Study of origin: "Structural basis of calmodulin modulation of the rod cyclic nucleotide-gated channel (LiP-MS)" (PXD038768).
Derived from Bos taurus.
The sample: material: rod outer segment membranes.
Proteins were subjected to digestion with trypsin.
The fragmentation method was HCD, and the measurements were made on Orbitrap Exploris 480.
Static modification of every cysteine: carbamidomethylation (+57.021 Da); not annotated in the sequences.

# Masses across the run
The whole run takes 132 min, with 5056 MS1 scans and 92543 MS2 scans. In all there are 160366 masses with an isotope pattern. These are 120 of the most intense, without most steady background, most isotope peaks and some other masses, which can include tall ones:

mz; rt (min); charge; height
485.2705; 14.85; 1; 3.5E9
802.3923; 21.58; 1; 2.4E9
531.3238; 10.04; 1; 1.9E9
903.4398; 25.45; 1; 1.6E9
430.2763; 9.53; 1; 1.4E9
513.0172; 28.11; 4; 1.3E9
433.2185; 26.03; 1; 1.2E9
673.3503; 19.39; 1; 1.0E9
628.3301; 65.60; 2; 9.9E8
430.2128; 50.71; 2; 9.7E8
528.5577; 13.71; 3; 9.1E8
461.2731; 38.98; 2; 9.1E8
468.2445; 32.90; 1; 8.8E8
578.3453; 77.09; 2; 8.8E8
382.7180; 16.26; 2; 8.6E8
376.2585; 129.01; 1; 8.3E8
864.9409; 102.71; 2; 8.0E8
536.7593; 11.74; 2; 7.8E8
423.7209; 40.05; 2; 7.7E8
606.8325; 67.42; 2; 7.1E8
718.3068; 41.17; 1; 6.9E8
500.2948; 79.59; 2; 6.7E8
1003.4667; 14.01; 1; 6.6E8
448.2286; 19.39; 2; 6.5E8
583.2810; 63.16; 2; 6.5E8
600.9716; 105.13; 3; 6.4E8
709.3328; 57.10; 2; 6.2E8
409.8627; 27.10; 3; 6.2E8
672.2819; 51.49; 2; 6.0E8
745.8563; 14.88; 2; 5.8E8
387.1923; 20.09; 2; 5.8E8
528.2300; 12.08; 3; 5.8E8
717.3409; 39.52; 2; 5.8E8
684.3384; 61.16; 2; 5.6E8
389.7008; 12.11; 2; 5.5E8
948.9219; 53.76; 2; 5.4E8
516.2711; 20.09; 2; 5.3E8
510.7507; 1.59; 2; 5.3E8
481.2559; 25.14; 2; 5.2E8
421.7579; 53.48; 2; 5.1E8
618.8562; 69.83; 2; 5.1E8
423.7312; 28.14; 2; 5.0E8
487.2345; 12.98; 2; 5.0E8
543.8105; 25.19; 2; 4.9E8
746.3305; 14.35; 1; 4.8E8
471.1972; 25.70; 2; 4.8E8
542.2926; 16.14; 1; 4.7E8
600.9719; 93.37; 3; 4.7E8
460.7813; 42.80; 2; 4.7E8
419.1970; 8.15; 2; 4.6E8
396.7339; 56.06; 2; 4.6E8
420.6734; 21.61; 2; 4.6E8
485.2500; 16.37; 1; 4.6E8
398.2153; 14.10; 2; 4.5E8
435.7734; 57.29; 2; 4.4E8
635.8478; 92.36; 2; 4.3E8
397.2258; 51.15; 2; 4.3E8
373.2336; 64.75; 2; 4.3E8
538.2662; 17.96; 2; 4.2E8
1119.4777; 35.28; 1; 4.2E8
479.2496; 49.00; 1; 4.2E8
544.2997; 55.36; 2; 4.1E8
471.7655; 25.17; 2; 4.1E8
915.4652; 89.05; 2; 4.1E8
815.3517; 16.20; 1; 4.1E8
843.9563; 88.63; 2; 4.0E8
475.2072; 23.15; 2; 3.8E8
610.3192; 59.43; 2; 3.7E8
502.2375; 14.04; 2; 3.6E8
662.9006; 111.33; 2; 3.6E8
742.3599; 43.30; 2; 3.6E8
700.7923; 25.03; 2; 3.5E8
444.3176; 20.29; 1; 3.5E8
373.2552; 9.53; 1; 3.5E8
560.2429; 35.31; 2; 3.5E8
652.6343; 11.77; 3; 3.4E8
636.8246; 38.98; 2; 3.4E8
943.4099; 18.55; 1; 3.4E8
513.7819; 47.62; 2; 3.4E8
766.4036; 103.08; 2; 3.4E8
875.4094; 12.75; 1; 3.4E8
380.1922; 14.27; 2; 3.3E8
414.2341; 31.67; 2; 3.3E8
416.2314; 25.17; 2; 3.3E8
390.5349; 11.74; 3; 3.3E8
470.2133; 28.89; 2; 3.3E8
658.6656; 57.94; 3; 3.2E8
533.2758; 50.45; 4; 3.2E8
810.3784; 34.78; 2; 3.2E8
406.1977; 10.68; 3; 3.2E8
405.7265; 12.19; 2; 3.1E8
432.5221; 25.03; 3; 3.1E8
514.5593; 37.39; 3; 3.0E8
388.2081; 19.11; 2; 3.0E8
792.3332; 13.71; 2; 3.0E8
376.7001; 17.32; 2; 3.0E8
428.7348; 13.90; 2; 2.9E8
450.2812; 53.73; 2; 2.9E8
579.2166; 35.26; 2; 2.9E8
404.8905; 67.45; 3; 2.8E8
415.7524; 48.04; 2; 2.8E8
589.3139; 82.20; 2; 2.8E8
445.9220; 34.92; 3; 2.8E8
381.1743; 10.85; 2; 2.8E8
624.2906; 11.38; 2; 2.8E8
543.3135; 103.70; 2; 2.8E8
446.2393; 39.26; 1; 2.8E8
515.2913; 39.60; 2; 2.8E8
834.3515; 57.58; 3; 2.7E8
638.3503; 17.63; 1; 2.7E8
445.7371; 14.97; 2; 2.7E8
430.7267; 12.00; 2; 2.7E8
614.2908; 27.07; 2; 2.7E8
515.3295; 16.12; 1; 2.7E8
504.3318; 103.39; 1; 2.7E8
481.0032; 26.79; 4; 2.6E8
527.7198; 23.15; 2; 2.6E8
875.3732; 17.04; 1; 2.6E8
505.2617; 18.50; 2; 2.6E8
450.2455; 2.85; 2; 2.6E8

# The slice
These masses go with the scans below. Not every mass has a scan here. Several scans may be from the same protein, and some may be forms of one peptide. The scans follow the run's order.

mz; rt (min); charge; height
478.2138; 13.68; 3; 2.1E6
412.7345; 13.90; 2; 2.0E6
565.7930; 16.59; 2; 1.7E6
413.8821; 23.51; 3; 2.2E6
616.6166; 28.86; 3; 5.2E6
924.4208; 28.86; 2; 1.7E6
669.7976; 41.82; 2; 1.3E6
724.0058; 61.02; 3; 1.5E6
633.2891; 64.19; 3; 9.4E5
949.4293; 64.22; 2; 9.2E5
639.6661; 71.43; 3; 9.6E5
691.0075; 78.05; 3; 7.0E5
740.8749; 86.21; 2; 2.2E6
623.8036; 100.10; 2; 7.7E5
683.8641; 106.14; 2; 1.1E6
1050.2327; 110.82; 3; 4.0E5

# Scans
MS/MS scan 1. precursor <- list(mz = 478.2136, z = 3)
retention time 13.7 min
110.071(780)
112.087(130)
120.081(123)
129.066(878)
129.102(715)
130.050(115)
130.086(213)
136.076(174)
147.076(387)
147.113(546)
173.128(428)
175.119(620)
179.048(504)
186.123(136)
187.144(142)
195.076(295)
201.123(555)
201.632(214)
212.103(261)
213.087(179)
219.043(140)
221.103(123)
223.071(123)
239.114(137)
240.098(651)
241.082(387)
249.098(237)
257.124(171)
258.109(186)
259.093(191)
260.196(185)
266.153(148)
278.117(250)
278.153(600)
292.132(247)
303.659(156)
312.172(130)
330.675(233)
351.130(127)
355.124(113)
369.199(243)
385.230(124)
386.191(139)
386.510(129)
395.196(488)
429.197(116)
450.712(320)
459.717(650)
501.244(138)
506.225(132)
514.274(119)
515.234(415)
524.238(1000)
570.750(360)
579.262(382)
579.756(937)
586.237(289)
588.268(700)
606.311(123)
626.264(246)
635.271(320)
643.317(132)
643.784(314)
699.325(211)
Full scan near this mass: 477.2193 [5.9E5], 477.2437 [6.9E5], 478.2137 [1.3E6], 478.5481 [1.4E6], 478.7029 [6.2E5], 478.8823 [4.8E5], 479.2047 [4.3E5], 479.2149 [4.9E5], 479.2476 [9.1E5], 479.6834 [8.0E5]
Possible peptides:
  EQQEEEEEARR	99%
Source protein: Myosin-10 (MYH10, Q27991)
Fragment ions: 112.09 imm R-NH3; 175.12 y1+; 201.63 y3++; 240.10 b2-H2O+; 241.08 b2-NH3+; 257.12 internal QQ; 258.11 b2+; 259.09 internal EE; 266.15 y4++; 330.68 y5++; 385.23 y3-NH3+; 386.19 y6-H2O++; 395.20 y6++; 450.71 y7-H2O++; 459.72 y7++; 514.27 y4-NH3+; 515.23 y8-H2O++; 524.24 y8++; 579.26 y9-H2O++; 579.76 y9-NH3++; 588.27 y9++; 643.32 y5-NH3+; 643.78 y10-NH3++

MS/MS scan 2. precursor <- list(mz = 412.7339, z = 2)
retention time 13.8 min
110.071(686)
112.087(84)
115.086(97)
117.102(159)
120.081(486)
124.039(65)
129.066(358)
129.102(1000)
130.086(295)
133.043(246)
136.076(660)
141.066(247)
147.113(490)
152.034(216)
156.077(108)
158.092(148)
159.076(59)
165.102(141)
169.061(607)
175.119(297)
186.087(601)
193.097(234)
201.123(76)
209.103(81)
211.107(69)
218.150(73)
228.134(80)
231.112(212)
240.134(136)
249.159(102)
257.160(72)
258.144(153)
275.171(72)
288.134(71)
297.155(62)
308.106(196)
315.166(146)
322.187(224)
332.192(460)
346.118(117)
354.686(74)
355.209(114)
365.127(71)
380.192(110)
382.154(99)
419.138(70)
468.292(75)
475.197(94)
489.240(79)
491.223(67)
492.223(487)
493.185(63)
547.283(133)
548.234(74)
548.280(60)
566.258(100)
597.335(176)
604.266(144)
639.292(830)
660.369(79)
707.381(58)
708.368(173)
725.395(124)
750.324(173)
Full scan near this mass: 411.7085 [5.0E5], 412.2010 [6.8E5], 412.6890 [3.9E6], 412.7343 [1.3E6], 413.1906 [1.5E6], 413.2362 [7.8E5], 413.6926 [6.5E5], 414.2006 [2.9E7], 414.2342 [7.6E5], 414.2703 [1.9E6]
Possible peptides:
  VQELHAK	99%
Source protein: Myosin-10 (MYH10, Q27991)
Fragment ions: 110.07 imm H; 129.10 y1-H2O+; 130.09 y1-NH3+; 147.11 y1+; 201.12 y2-NH3+; 211.11 b2-NH3+; 218.15 y2+; 228.13 b2+; 354.69 y6-NH3++; 355.21 y3+; 468.29 y4+; 597.34 y5+; 707.38 y6-H2O+; 708.37 y6-NH3+; 725.40 y6+

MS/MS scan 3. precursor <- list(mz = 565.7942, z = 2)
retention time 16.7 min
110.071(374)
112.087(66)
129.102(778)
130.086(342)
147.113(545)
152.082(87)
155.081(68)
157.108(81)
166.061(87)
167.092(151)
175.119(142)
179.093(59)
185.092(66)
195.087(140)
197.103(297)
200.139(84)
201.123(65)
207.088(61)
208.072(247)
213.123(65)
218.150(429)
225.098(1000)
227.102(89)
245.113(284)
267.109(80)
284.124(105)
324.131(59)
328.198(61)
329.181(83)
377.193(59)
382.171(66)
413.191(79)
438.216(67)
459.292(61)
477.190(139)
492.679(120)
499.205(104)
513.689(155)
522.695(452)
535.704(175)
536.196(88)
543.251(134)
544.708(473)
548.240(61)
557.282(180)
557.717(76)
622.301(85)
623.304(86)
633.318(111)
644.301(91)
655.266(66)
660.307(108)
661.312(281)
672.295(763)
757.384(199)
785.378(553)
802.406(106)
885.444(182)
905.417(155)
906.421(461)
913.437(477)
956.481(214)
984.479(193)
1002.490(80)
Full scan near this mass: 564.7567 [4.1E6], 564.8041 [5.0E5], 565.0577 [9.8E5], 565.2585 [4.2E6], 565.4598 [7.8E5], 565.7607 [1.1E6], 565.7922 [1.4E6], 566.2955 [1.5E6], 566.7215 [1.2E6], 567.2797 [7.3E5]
Possible peptides:
  RQEEELQAK	99%
Source protein: Myosin-10 (MYH10, Q27991)
Fragment ions: 112.09 imm R-NH3; 129.10 y1-H2O+; 130.09 y1-NH3+; 147.11 y1+; 200.14 y2-H2O+; 201.12 y2-NH3+; 218.15 y2+; 328.20 y3-H2O+; 329.18 y3-NH3+; 459.29 y4+; 543.25 b4+; 557.28 parent-NH3++; 644.30 a5+; 655.27 b5-NH3+; 672.30 b5+; 757.38 a6+; 785.38 b6+; 885.44 a7+; 913.44 b7+; 956.48 a8+; 984.48 b8+

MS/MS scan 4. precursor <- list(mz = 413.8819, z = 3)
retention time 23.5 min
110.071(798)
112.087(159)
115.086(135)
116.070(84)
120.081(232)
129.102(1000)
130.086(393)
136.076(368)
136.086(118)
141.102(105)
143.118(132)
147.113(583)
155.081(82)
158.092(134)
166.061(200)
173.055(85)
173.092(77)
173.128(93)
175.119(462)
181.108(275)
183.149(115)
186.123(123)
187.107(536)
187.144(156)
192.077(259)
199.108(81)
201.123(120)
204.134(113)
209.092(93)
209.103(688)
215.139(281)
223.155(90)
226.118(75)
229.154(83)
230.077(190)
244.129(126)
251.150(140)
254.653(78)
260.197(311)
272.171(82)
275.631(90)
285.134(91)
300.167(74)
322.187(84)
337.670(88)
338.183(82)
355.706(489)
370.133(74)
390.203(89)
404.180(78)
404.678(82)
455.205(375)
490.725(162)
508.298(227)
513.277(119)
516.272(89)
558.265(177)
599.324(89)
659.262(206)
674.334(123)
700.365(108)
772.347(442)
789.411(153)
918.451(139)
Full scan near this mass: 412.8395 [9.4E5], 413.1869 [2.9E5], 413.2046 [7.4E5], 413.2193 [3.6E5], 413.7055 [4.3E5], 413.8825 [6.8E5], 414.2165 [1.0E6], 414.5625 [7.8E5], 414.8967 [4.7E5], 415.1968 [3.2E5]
Possible peptides:
  AHLEEERDLK	99%
Source protein: Myosin-10 (MYH10, Q27991)
Fragment ions: 110.07 imm H; 112.09 imm R-NH3; 129.10 y1-H2O+; 130.09 y1-NH3+; 147.11 y1+; 181.11 a2+; 209.10 b2+; 226.12 b4++; 260.20 y2+; 322.19 b3+; 390.20 y9+++; 490.73 b8++; 516.27 y8++; 789.41 y6+; 918.45 y7+

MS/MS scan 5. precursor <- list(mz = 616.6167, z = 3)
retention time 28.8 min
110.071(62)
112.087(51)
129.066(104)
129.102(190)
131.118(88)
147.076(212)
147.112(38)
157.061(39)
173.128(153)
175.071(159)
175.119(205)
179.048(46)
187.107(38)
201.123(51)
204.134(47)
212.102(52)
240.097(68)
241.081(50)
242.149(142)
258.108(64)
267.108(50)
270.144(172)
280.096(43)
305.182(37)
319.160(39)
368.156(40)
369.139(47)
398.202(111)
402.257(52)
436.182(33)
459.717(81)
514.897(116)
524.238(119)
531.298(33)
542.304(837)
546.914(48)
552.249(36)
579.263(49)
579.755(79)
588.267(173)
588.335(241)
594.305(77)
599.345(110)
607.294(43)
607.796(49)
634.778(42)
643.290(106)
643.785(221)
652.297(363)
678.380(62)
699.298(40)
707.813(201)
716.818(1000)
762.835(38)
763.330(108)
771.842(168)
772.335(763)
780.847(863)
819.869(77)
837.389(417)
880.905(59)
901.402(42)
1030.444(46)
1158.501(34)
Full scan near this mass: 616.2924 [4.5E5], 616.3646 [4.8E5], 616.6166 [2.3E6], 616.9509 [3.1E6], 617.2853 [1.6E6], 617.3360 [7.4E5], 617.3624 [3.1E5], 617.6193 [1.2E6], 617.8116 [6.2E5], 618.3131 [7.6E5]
Against scan 1, this peptide measures about 415.21 Da heavier. Shared peaks include scan 1's y1+, y7++, y8++ and y9++.
Possible peptides:
  SSLQEQQEEEEEARR	99%
Source protein: Myosin-10 (MYH10, Q27991)
Fragment ions: 112.09 imm R-NH3; 147.08 a2+; 157.06 b2-H2O+; 173.13 internal SL-CO; 175.07 b2+; 175.12 y1+; 201.12 internal SL; 240.10 internal QE-H2O; 242.15 internal LQ; 258.11 internal QE; 270.14 b3-H2O+; 398.20 b4-H2O+; 402.26 y3+; 459.72 y7++; 524.24 y8++; 531.30 y4+; 579.26 y9-H2O++; 579.76 y9-NH3++; 588.27 y9++; 643.29 y10-H2O++; 643.79 y10-NH3++; 652.30 y10++; 707.81 y11-H2O++; 716.82 y11++; 771.84 y12-H2O++; 772.34 y12-NH3++; 780.85 y12++; 837.39 y13++; 880.91 y14++; 901.40 y7-NH3+; 1030.44 y8-NH3+; 1158.50 y9-NH3+

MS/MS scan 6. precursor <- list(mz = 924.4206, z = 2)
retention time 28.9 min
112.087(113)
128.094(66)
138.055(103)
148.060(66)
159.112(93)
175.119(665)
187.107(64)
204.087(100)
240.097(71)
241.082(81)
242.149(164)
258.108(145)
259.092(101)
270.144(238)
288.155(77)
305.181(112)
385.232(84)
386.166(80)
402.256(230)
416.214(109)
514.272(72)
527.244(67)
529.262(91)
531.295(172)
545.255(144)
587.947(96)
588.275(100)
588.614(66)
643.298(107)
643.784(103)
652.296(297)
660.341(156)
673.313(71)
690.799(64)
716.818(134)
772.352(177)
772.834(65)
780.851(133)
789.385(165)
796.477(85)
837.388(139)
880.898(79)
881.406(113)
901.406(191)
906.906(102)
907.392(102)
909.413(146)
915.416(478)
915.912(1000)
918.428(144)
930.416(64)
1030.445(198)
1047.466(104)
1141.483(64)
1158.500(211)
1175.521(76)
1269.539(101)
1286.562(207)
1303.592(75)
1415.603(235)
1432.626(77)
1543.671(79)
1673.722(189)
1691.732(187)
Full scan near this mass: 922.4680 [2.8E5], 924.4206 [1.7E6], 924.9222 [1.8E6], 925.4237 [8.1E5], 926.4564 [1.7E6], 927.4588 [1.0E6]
The same neutral mass as scan 5, at another charge and at about the same time. Recurring here: scan 5's y1+, y3+, y4+, y10++, y11++, y12++, y13++ and y14++.
Possible peptides:
  SSLQEQQEEEEEARR	99%
Source protein: Myosin-10 (MYH10, Q27991)
Fragment ions: 112.09 imm R-NH3; 175.12 y1+; 240.10 internal QE-H2O; 241.08 internal EE-H2O; 242.15 internal LQ; 258.11 internal QE; 259.09 internal EE; 270.14 b3-H2O+; 288.16 b3+; 385.23 y3-NH3+; 386.17 internal QEQ; 402.26 y3+; 416.21 b4+; 514.27 y4-NH3+; 527.24 b5-H2O+; 531.30 y4+; 545.26 b5+; 643.30 y10-H2O++; 643.78 y10-NH3++; 652.30 y10++; 660.34 y5+; 673.31 b6+; 716.82 y11++; 772.35 y6-NH3+; 780.85 y12++; 789.39 y6+; 837.39 y13++; 880.90 y14++; 881.41 y14++ isotope; 901.41 y7-NH3+; 915.42 parent-H2O++; 915.91 parent-NH3++; 918.43 y7+; 930.42 b8+; 1030.45 y8-NH3+; 1047.47 y8+; 1158.50 y9-NH3+; 1175.52 y9+; 1286.56 y10-NH3+; 1303.59 y10+; 1415.60 y11-NH3+; 1432.63 y11+; 1543.67 y12-NH3+; 1673.72 b14+

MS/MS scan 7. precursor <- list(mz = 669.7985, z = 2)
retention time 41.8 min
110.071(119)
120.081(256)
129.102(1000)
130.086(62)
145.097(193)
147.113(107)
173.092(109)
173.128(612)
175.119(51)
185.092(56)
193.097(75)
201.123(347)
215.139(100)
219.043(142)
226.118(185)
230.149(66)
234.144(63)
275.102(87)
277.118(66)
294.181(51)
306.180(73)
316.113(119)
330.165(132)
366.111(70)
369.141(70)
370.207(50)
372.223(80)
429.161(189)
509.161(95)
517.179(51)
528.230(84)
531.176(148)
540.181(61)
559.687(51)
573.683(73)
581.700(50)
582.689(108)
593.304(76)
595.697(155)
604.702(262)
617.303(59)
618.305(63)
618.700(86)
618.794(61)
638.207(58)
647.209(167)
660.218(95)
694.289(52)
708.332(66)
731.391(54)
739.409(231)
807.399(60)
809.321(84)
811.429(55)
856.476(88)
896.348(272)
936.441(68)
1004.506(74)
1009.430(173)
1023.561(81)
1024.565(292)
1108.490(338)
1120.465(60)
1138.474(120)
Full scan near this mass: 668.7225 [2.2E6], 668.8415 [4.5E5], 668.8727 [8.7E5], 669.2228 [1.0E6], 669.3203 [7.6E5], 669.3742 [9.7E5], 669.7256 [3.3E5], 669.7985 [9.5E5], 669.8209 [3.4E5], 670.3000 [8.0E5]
Possible peptides:
  SLELSDDDTESK	99%
Source protein: Myosin-10 (MYH10, Q27991)
Fragment ions: 129.10 y1-H2O+; 130.09 y1-NH3+; 147.11 y1+; 173.13 a2+; 201.12 b2+; 234.14 y2+; 330.17 b3+; 694.29 y6+; 809.32 y7+; 896.35 y8+; 1009.43 y9+; 1120.47 y10-H2O+; 1138.47 y10+

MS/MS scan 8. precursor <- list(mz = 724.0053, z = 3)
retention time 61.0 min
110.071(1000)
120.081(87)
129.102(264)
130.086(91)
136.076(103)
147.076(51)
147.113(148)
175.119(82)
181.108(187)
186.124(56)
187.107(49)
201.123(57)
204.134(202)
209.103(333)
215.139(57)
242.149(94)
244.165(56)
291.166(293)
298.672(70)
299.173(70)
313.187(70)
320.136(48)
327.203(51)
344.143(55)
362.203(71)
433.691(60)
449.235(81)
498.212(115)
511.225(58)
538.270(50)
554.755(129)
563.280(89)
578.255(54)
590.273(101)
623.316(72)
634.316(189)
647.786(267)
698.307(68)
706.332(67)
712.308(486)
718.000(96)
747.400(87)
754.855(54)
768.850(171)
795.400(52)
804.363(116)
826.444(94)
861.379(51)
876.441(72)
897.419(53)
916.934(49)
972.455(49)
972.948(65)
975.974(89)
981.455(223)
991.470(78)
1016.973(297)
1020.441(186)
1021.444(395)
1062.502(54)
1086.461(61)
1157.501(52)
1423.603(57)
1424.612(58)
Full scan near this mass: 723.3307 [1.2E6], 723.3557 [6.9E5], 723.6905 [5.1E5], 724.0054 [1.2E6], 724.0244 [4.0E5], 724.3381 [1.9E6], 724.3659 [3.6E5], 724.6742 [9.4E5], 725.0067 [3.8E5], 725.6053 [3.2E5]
Possible peptides:
  HAEQERDELADEIANSASGK	99%
Source protein: Myosin-10 (MYH10, Q27991)
Fragment ions: 110.07 imm H; 129.10 y1-H2O+; 130.09 y1-NH3+; 147.11 y1+; 181.11 a2+; 186.12 y2-H2O+; 187.11 y2-NH3+; 204.13 y2+; 209.10 b2+; 291.17 y3+; 299.17 internal IAN; 320.14 b3-H2O+; 362.20 y4+; 433.69 b7++; 449.24 y5+; 498.21 b8++; 554.76 b9++; 563.28 y6+; 590.27 b10++; 634.32 y7+; 647.79 b11++; 712.31 b12++; 718.00 parent-H2O+++; 747.40 y8+; 768.85 b13++; 804.36 b14++; 876.44 y9+; 916.93 y17++; 972.46 y18-H2O++; 972.95 y18-NH3++; 981.46 y18++; 991.47 y10+; 1016.97 y19++; 1062.50 y11+; 1423.60 b12+; 1424.61 b12+ isotope

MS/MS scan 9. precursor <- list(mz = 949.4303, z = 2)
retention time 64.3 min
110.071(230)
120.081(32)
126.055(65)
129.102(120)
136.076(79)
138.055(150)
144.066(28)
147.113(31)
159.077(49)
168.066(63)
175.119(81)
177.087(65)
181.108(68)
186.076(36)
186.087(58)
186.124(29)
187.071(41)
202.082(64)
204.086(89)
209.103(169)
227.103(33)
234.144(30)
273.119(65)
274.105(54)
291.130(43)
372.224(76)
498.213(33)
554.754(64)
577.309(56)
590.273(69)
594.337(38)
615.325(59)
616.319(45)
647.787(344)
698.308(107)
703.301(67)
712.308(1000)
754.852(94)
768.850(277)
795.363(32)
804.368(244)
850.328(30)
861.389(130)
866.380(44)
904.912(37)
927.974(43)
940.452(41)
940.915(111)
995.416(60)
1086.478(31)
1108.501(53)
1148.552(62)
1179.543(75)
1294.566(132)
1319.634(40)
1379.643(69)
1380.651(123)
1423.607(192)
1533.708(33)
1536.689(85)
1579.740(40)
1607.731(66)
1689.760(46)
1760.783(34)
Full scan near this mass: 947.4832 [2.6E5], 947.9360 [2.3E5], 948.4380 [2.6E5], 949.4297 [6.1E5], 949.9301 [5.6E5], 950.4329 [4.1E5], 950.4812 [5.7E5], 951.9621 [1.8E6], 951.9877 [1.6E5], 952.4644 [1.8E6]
Against scan 8, this peptide measures about 272.15 Da lighter. Shared peaks include scan 8's b8++, b9++, b10++, b11++, b12+, b12++, b13++ and b14++. Moved by the same mass: that scan's y5+ to 177.09 (y2+ here), y6+ to 291.13 (y3+ here).
Possible peptides:
  HAEQERDELADEIANSA	99%
Source protein: Myosin-10 (MYH10, Q27991)
Fragment ions: 110.07 imm H; 159.08 y2-H2O+; 177.09 y2+; 181.11 a2+; 186.09 internal AN; 187.07 internal AD; 202.08 internal NS; 209.10 b2+; 273.12 y3-H2O+; 274.11 y3-NH3+; 291.13 y3+; 498.21 b8++; 554.75 b9++; 590.27 b10++; 647.79 b11++; 703.30 b12-H2O++; 712.31 b12++; 768.85 b13++; 795.36 b14-H2O++; 804.37 b14++; 861.39 b15++; 866.38 b7+; 904.91 b16++; 940.92 parent-NH3++; 995.42 b8+; 1108.50 b9+; 1179.54 b10+; 1294.57 b11+; 1423.61 b12+; 1536.69 b13+; 1579.74 a14+; 1607.73 b14+; 1689.76 y15+; 1760.78 y16+

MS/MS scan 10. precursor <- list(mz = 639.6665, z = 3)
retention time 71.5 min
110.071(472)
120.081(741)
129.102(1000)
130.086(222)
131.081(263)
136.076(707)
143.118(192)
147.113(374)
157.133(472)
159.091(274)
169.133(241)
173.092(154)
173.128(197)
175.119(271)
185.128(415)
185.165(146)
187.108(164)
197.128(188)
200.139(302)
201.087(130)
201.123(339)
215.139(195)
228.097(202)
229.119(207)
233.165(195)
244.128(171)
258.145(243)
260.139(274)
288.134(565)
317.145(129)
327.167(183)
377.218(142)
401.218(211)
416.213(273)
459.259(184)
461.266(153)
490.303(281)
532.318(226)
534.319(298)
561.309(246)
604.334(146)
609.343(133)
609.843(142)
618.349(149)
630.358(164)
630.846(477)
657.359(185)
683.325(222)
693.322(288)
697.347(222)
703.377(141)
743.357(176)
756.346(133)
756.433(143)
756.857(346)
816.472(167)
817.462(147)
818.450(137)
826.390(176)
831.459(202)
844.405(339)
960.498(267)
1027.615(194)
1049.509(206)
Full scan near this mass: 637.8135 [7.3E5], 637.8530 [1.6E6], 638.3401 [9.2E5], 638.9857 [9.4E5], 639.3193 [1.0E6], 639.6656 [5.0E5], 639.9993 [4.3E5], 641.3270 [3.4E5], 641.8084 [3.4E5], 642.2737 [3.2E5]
Possible peptides:
  KVDDDLGTIENLEEAKK	90%
Source protein: Myosin-10 (MYH10, Q27991)
Fragment ions: 129.10 y1-H2O+; 130.09 y1-NH3+; 147.11 y1+; 604.33 y5+; 743.36 b7+; 826.39 b8-H2O+; 831.46 y7+; 844.41 b8+; 960.50 y8+

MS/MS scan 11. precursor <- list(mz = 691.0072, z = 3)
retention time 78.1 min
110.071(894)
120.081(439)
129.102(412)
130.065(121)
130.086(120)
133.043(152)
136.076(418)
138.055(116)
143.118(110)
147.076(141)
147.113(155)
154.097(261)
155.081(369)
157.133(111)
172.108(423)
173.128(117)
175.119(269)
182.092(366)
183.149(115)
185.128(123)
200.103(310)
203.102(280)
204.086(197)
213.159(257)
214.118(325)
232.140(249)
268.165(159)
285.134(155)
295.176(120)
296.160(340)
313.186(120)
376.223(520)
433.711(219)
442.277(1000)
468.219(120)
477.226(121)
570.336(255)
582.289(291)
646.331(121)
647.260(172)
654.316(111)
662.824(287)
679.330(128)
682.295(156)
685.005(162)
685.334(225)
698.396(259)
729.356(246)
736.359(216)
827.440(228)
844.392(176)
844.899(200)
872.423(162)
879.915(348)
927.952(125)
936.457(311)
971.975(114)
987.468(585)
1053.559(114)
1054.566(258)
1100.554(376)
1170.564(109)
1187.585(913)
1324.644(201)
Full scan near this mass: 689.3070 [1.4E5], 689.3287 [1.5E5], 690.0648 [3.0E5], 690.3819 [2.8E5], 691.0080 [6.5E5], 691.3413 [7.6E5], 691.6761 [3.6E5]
Possible peptides:
  QALATDFHSLCEQQPIGR	99%
Source protein: Rhodopsin kinase GRK7 (GRK7, Q8WMV0)
Fragment ions: 110.07 imm H; 120.08 imm F; 133.04 imm C(cam); 157.13 internal AL-CO; 172.11 a2+; 175.12 y1+; 182.09 b2-H2O+; 185.13 internal AL; 200.10 b2+; 232.14 y2+; 268.17 internal PIG; 285.13 internal FH; 295.18 b3-H2O+; 296.16 b3-NH3+; 313.19 b3+; 433.71 b8-H2O++; 442.28 y4+; 477.23 b9-H2O++; 570.34 y5+; 582.29 b6-H2O+; 654.32 y11-NH3++; 662.82 y11++; 685.01 parent-H2O+++; 685.33 parent-NH3+++; 698.40 y6+; 729.36 b7-H2O+; 736.36 y12++; 827.44 y7+; 844.39 y14++; 844.90 y14++ isotope; 879.92 y15++; 927.95 y16-NH3++; 936.46 y16++; 971.98 y17++; 987.47 y8+; 1100.55 y9+; 1170.56 y10-NH3+; 1187.59 y10+; 1324.64 y11+

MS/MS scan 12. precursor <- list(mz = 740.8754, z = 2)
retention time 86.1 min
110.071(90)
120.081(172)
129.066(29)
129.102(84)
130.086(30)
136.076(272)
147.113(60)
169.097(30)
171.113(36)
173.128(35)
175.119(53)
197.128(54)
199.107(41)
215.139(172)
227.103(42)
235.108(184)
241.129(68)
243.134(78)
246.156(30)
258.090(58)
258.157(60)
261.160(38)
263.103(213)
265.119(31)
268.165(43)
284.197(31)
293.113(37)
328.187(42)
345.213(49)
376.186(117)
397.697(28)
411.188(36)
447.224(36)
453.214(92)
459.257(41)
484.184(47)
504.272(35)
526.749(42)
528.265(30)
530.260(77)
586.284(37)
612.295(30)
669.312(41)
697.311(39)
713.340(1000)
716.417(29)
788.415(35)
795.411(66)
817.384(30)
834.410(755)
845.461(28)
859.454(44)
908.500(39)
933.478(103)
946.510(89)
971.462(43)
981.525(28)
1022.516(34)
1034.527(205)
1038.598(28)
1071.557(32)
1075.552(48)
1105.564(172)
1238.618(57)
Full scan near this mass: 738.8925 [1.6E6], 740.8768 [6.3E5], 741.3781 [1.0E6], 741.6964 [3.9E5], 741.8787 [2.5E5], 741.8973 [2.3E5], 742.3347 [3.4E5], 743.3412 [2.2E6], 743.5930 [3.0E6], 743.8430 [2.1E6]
Possible peptides:
  DFLATVPAYQEAR	99%
Source protein: Rhodopsin kinase GRK7 (GRK7, Q8WMV0)
Fragment ions: 120.08 imm F; 136.08 imm Y; 169.10 internal PA; 175.12 y1+; 197.13 internal VP; 235.11 a2+; 246.16 y2+; 261.16 internal FL; 263.10 b2+; 268.17 internal VPA; 376.19 b3+; 447.22 b4+; 530.26 b5-H2O+; 817.38 y7-NH3+; 834.41 y7+; 933.48 y8+; 1034.53 y9+; 1105.56 y10+

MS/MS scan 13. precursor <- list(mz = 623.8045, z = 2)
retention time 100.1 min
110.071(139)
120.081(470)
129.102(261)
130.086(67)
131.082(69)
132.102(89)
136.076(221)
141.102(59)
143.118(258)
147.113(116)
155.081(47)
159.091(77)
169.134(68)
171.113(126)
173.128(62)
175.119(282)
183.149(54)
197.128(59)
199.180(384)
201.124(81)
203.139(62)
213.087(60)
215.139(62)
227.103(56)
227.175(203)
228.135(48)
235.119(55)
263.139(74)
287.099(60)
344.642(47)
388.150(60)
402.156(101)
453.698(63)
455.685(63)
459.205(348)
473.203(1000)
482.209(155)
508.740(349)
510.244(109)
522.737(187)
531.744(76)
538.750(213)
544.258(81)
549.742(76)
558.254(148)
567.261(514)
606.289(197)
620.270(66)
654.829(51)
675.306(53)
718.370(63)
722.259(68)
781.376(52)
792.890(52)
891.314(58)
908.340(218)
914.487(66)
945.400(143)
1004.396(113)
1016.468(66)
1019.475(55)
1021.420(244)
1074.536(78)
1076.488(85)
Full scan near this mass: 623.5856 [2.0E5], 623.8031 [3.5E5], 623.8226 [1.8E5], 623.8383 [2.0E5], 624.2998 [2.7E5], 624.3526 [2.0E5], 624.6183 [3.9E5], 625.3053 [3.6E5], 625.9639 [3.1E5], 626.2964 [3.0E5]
Possible peptides:
  GLGPGEVAPEVAL and a calcium ion in place of two protons (+37.947 Da), position not fixed by the fragments	40%
  something else	60%
Source protein: NADH dehydrogenase [ubiquinone] 1 beta subcomplex subunit 7 (NDUFB7, Q02368), if the peptide is right
Fragment ions: 132.10 y1+; 143.12 a2+; 171.11 b2+; 203.14 y2+; 228.14 b3+; 945.40 b10+; 1019.48 y10+; 1076.49 y11+

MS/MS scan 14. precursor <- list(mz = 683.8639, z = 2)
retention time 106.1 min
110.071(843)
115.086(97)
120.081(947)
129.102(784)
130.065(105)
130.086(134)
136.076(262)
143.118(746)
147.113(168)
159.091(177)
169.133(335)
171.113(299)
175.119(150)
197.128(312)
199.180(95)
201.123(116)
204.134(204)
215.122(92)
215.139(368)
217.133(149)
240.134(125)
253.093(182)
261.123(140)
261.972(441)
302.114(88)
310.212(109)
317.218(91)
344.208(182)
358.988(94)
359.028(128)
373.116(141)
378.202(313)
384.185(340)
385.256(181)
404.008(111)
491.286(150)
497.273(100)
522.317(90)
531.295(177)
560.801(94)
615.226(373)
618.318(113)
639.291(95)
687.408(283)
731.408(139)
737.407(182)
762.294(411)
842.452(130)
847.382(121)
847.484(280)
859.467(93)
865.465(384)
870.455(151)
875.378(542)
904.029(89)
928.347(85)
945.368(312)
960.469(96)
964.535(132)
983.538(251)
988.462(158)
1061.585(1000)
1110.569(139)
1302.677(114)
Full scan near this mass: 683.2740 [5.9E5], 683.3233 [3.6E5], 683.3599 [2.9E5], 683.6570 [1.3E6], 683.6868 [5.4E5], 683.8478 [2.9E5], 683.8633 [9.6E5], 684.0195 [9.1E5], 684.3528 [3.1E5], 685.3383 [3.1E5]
Possible peptides:
  KQELEEILHDL	75%
  something else	25%
Source protein: Myosin-10 (MYH10, Q27991), if the peptide is right
Fragment ions: 110.07 imm H; 240.13 b2-NH3+; 384.19 y3+; 497.27 y4+; 560.80 b9++; 618.32 b10++; 870.46 b7+; 983.54 b8+; 1110.57 y9+

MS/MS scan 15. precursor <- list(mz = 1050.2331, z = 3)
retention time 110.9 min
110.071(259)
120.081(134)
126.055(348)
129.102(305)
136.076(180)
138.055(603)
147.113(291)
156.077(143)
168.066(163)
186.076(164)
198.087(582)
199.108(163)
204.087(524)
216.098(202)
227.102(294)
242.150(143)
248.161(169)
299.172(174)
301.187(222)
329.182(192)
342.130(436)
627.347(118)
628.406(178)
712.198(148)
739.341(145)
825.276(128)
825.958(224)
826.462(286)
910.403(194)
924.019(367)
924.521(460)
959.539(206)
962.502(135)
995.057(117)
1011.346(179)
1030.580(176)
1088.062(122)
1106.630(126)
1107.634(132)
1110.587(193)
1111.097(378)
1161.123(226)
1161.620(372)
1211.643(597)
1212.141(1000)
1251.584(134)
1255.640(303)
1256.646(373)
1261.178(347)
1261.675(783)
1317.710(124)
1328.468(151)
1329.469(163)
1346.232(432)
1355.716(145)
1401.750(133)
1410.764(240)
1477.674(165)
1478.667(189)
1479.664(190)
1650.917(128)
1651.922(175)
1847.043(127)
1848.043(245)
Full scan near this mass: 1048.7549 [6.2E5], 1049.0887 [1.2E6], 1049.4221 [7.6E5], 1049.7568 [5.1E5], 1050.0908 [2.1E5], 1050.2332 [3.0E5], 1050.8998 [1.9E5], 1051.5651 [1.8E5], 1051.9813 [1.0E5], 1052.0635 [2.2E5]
Possible peptides:
  GSALQGLVTTCAAAPVPGRPHPFFSPALVTK with an M+1 precursor	99%
Source protein: Rhodopsin kinase GRK7 (GRK7, Q8WMV0)
Fragment ions: 110.07 imm H; 120.08 imm F; 129.10 y1-H2O+; 147.11 y1+; 198.09 b3-H2O+; 216.10 b3+; 248.16 y2+; 299.17 internal LQG; 301.19 a4+; 329.18 b4+; 627.35 b7+; 628.41 y6+; 825.96 y15++; 826.46 y15++ isotope; 924.02 y17++; 924.52 y17++ isotope; 959.54 y18++; 995.06 y19++; 1030.58 y20++; 1106.63 y10+; 1107.63 y10+ isotope; 1110.59 y21++; 1111.10 y21++ isotope; 1161.12 y22++; 1161.62 y22++ isotope; 1211.64 y23++; 1212.14 y23++ isotope; 1261.18 y24++; 1261.68 y24++ isotope; 1317.71 y25++; 1346.23 y26++; 1401.75 y27-NH3++; 1650.92 y15+; 1651.92 y15+ isotope; 1847.04 y17+; 1848.04 y17+ isotope

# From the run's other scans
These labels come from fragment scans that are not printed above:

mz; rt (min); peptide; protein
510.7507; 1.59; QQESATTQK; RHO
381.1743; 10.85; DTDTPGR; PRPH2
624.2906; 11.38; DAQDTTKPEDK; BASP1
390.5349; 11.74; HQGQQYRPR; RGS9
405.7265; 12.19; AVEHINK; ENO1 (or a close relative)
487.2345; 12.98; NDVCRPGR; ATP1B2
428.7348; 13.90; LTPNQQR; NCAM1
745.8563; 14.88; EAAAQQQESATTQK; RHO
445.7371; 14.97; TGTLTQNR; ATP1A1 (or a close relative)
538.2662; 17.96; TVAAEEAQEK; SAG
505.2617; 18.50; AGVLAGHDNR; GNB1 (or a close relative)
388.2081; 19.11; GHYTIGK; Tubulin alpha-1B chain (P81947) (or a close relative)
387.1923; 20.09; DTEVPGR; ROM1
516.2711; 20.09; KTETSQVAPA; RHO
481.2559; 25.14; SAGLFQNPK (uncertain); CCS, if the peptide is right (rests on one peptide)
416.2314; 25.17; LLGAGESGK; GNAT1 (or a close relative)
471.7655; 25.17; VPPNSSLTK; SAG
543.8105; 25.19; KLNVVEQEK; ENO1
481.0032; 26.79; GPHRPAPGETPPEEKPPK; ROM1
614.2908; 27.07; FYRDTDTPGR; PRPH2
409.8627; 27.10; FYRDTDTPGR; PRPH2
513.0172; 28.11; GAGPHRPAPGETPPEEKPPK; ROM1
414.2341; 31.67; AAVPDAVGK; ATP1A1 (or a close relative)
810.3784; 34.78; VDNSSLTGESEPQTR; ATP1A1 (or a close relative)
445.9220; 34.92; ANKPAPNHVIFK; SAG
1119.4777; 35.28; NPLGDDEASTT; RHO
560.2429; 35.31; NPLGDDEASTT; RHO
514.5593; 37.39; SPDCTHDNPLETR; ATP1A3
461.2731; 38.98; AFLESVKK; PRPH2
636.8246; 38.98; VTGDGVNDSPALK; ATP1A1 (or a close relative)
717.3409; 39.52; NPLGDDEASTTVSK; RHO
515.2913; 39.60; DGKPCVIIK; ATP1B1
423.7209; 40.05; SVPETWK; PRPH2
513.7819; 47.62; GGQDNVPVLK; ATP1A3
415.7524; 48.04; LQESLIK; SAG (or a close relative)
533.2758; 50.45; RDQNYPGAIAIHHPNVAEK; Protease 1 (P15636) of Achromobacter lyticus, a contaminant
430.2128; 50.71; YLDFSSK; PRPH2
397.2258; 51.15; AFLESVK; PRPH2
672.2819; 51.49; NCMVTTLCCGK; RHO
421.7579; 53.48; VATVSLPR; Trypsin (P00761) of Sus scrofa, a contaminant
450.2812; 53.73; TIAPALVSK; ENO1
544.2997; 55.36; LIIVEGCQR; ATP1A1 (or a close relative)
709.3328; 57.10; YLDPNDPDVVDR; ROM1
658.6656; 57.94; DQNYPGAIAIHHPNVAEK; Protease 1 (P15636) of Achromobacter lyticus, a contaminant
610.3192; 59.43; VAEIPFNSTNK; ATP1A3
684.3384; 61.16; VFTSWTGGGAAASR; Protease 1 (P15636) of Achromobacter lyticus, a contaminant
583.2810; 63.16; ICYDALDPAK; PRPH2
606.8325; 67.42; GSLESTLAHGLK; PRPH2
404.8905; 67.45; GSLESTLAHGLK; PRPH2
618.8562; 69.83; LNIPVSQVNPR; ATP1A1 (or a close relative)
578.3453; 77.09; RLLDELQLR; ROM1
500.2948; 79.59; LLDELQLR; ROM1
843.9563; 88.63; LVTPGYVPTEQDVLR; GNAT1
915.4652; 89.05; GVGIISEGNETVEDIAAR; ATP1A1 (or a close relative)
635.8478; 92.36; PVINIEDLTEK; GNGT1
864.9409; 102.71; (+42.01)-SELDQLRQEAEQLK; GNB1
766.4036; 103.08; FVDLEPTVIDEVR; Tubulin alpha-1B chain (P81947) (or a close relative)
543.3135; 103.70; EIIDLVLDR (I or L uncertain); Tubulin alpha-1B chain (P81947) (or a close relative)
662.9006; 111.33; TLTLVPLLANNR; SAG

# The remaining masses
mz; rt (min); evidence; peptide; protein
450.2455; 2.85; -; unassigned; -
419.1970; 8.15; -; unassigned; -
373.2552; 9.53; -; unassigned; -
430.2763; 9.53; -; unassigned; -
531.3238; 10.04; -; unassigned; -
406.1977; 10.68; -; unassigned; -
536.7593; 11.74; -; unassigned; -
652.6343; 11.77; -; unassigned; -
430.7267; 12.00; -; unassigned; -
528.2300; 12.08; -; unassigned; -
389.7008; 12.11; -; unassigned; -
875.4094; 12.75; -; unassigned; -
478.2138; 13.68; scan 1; EQQEEEEEARR; MYH10
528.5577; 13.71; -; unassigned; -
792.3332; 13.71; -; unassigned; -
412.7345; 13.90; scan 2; VQELHAK; MYH10
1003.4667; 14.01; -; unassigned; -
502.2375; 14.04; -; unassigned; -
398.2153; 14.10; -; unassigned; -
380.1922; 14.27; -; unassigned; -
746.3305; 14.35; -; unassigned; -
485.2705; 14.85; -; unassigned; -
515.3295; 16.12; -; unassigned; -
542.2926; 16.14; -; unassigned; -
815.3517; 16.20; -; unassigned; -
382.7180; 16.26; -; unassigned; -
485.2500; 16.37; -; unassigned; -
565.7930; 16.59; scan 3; RQEEELQAK; MYH10
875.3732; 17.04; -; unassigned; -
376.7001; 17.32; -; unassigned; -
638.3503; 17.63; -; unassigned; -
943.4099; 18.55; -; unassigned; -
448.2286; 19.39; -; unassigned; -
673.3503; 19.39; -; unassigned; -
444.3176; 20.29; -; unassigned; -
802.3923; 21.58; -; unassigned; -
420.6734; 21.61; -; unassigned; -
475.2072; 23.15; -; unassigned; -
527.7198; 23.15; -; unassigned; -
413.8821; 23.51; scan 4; AHLEEERDLK; MYH10
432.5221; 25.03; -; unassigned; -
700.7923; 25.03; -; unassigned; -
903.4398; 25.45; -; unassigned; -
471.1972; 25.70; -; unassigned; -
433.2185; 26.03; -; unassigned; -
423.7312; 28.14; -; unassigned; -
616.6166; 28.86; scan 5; SSLQEQQEEEEEARR; MYH10
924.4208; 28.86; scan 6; SSLQEQQEEEEEARR; MYH10
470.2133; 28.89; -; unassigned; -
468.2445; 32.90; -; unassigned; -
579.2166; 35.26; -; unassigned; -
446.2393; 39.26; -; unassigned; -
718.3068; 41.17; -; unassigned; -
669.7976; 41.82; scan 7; SLELSDDDTESK; MYH10
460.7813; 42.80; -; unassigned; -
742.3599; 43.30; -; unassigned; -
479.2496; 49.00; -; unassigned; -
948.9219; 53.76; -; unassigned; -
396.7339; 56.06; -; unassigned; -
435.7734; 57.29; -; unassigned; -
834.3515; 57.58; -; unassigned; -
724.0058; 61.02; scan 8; HAEQERDELADEIANSASGK; MYH10
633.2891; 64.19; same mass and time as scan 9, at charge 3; HAEQERDELADEIANSA; MYH10
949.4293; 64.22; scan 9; HAEQERDELADEIANSA; MYH10
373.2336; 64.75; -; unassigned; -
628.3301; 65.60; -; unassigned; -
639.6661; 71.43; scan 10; KVDDDLGTIENLEEAKK; MYH10
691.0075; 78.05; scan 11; QALATDFHSLCEQQPIGR; GRK7
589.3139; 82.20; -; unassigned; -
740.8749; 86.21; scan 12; DFLATVPAYQEAR; GRK7
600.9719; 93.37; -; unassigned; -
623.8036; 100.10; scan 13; GLGPGEVAPEVAL and a calcium ion in place of two protons (+37.947 Da), position not fixed by the fragments (only a guess); NDUFB7, if the peptide is right
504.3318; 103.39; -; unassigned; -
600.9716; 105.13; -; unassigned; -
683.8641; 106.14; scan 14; KQELEEILHDL (uncertain); MYH10, if the peptide is right
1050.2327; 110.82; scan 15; GSALQGLVTTCAAAPVPGRPHPFFSPALVTK with an M+1 precursor; GRK7
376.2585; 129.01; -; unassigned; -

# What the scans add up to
- Scans 1, 2, 3, 4, 5, 6, 7, 8, 9 and 10: 9 peptides of Myosin-10 (MYH10, Q27991). These scans cover residues 776-785, 849-857, 1261-1267, 1346-1360, 1379-1395, 1705-1724 and 1952-1963 of its 1976 residues. Scan 14 may belong here too.
- Scans 11, 12 and 15: 3 peptides of Rhodopsin kinase GRK7 (GRK7, Q8WMV0). These scans cover residues 50-67, 72-84 and 103-133 of its 552 residues.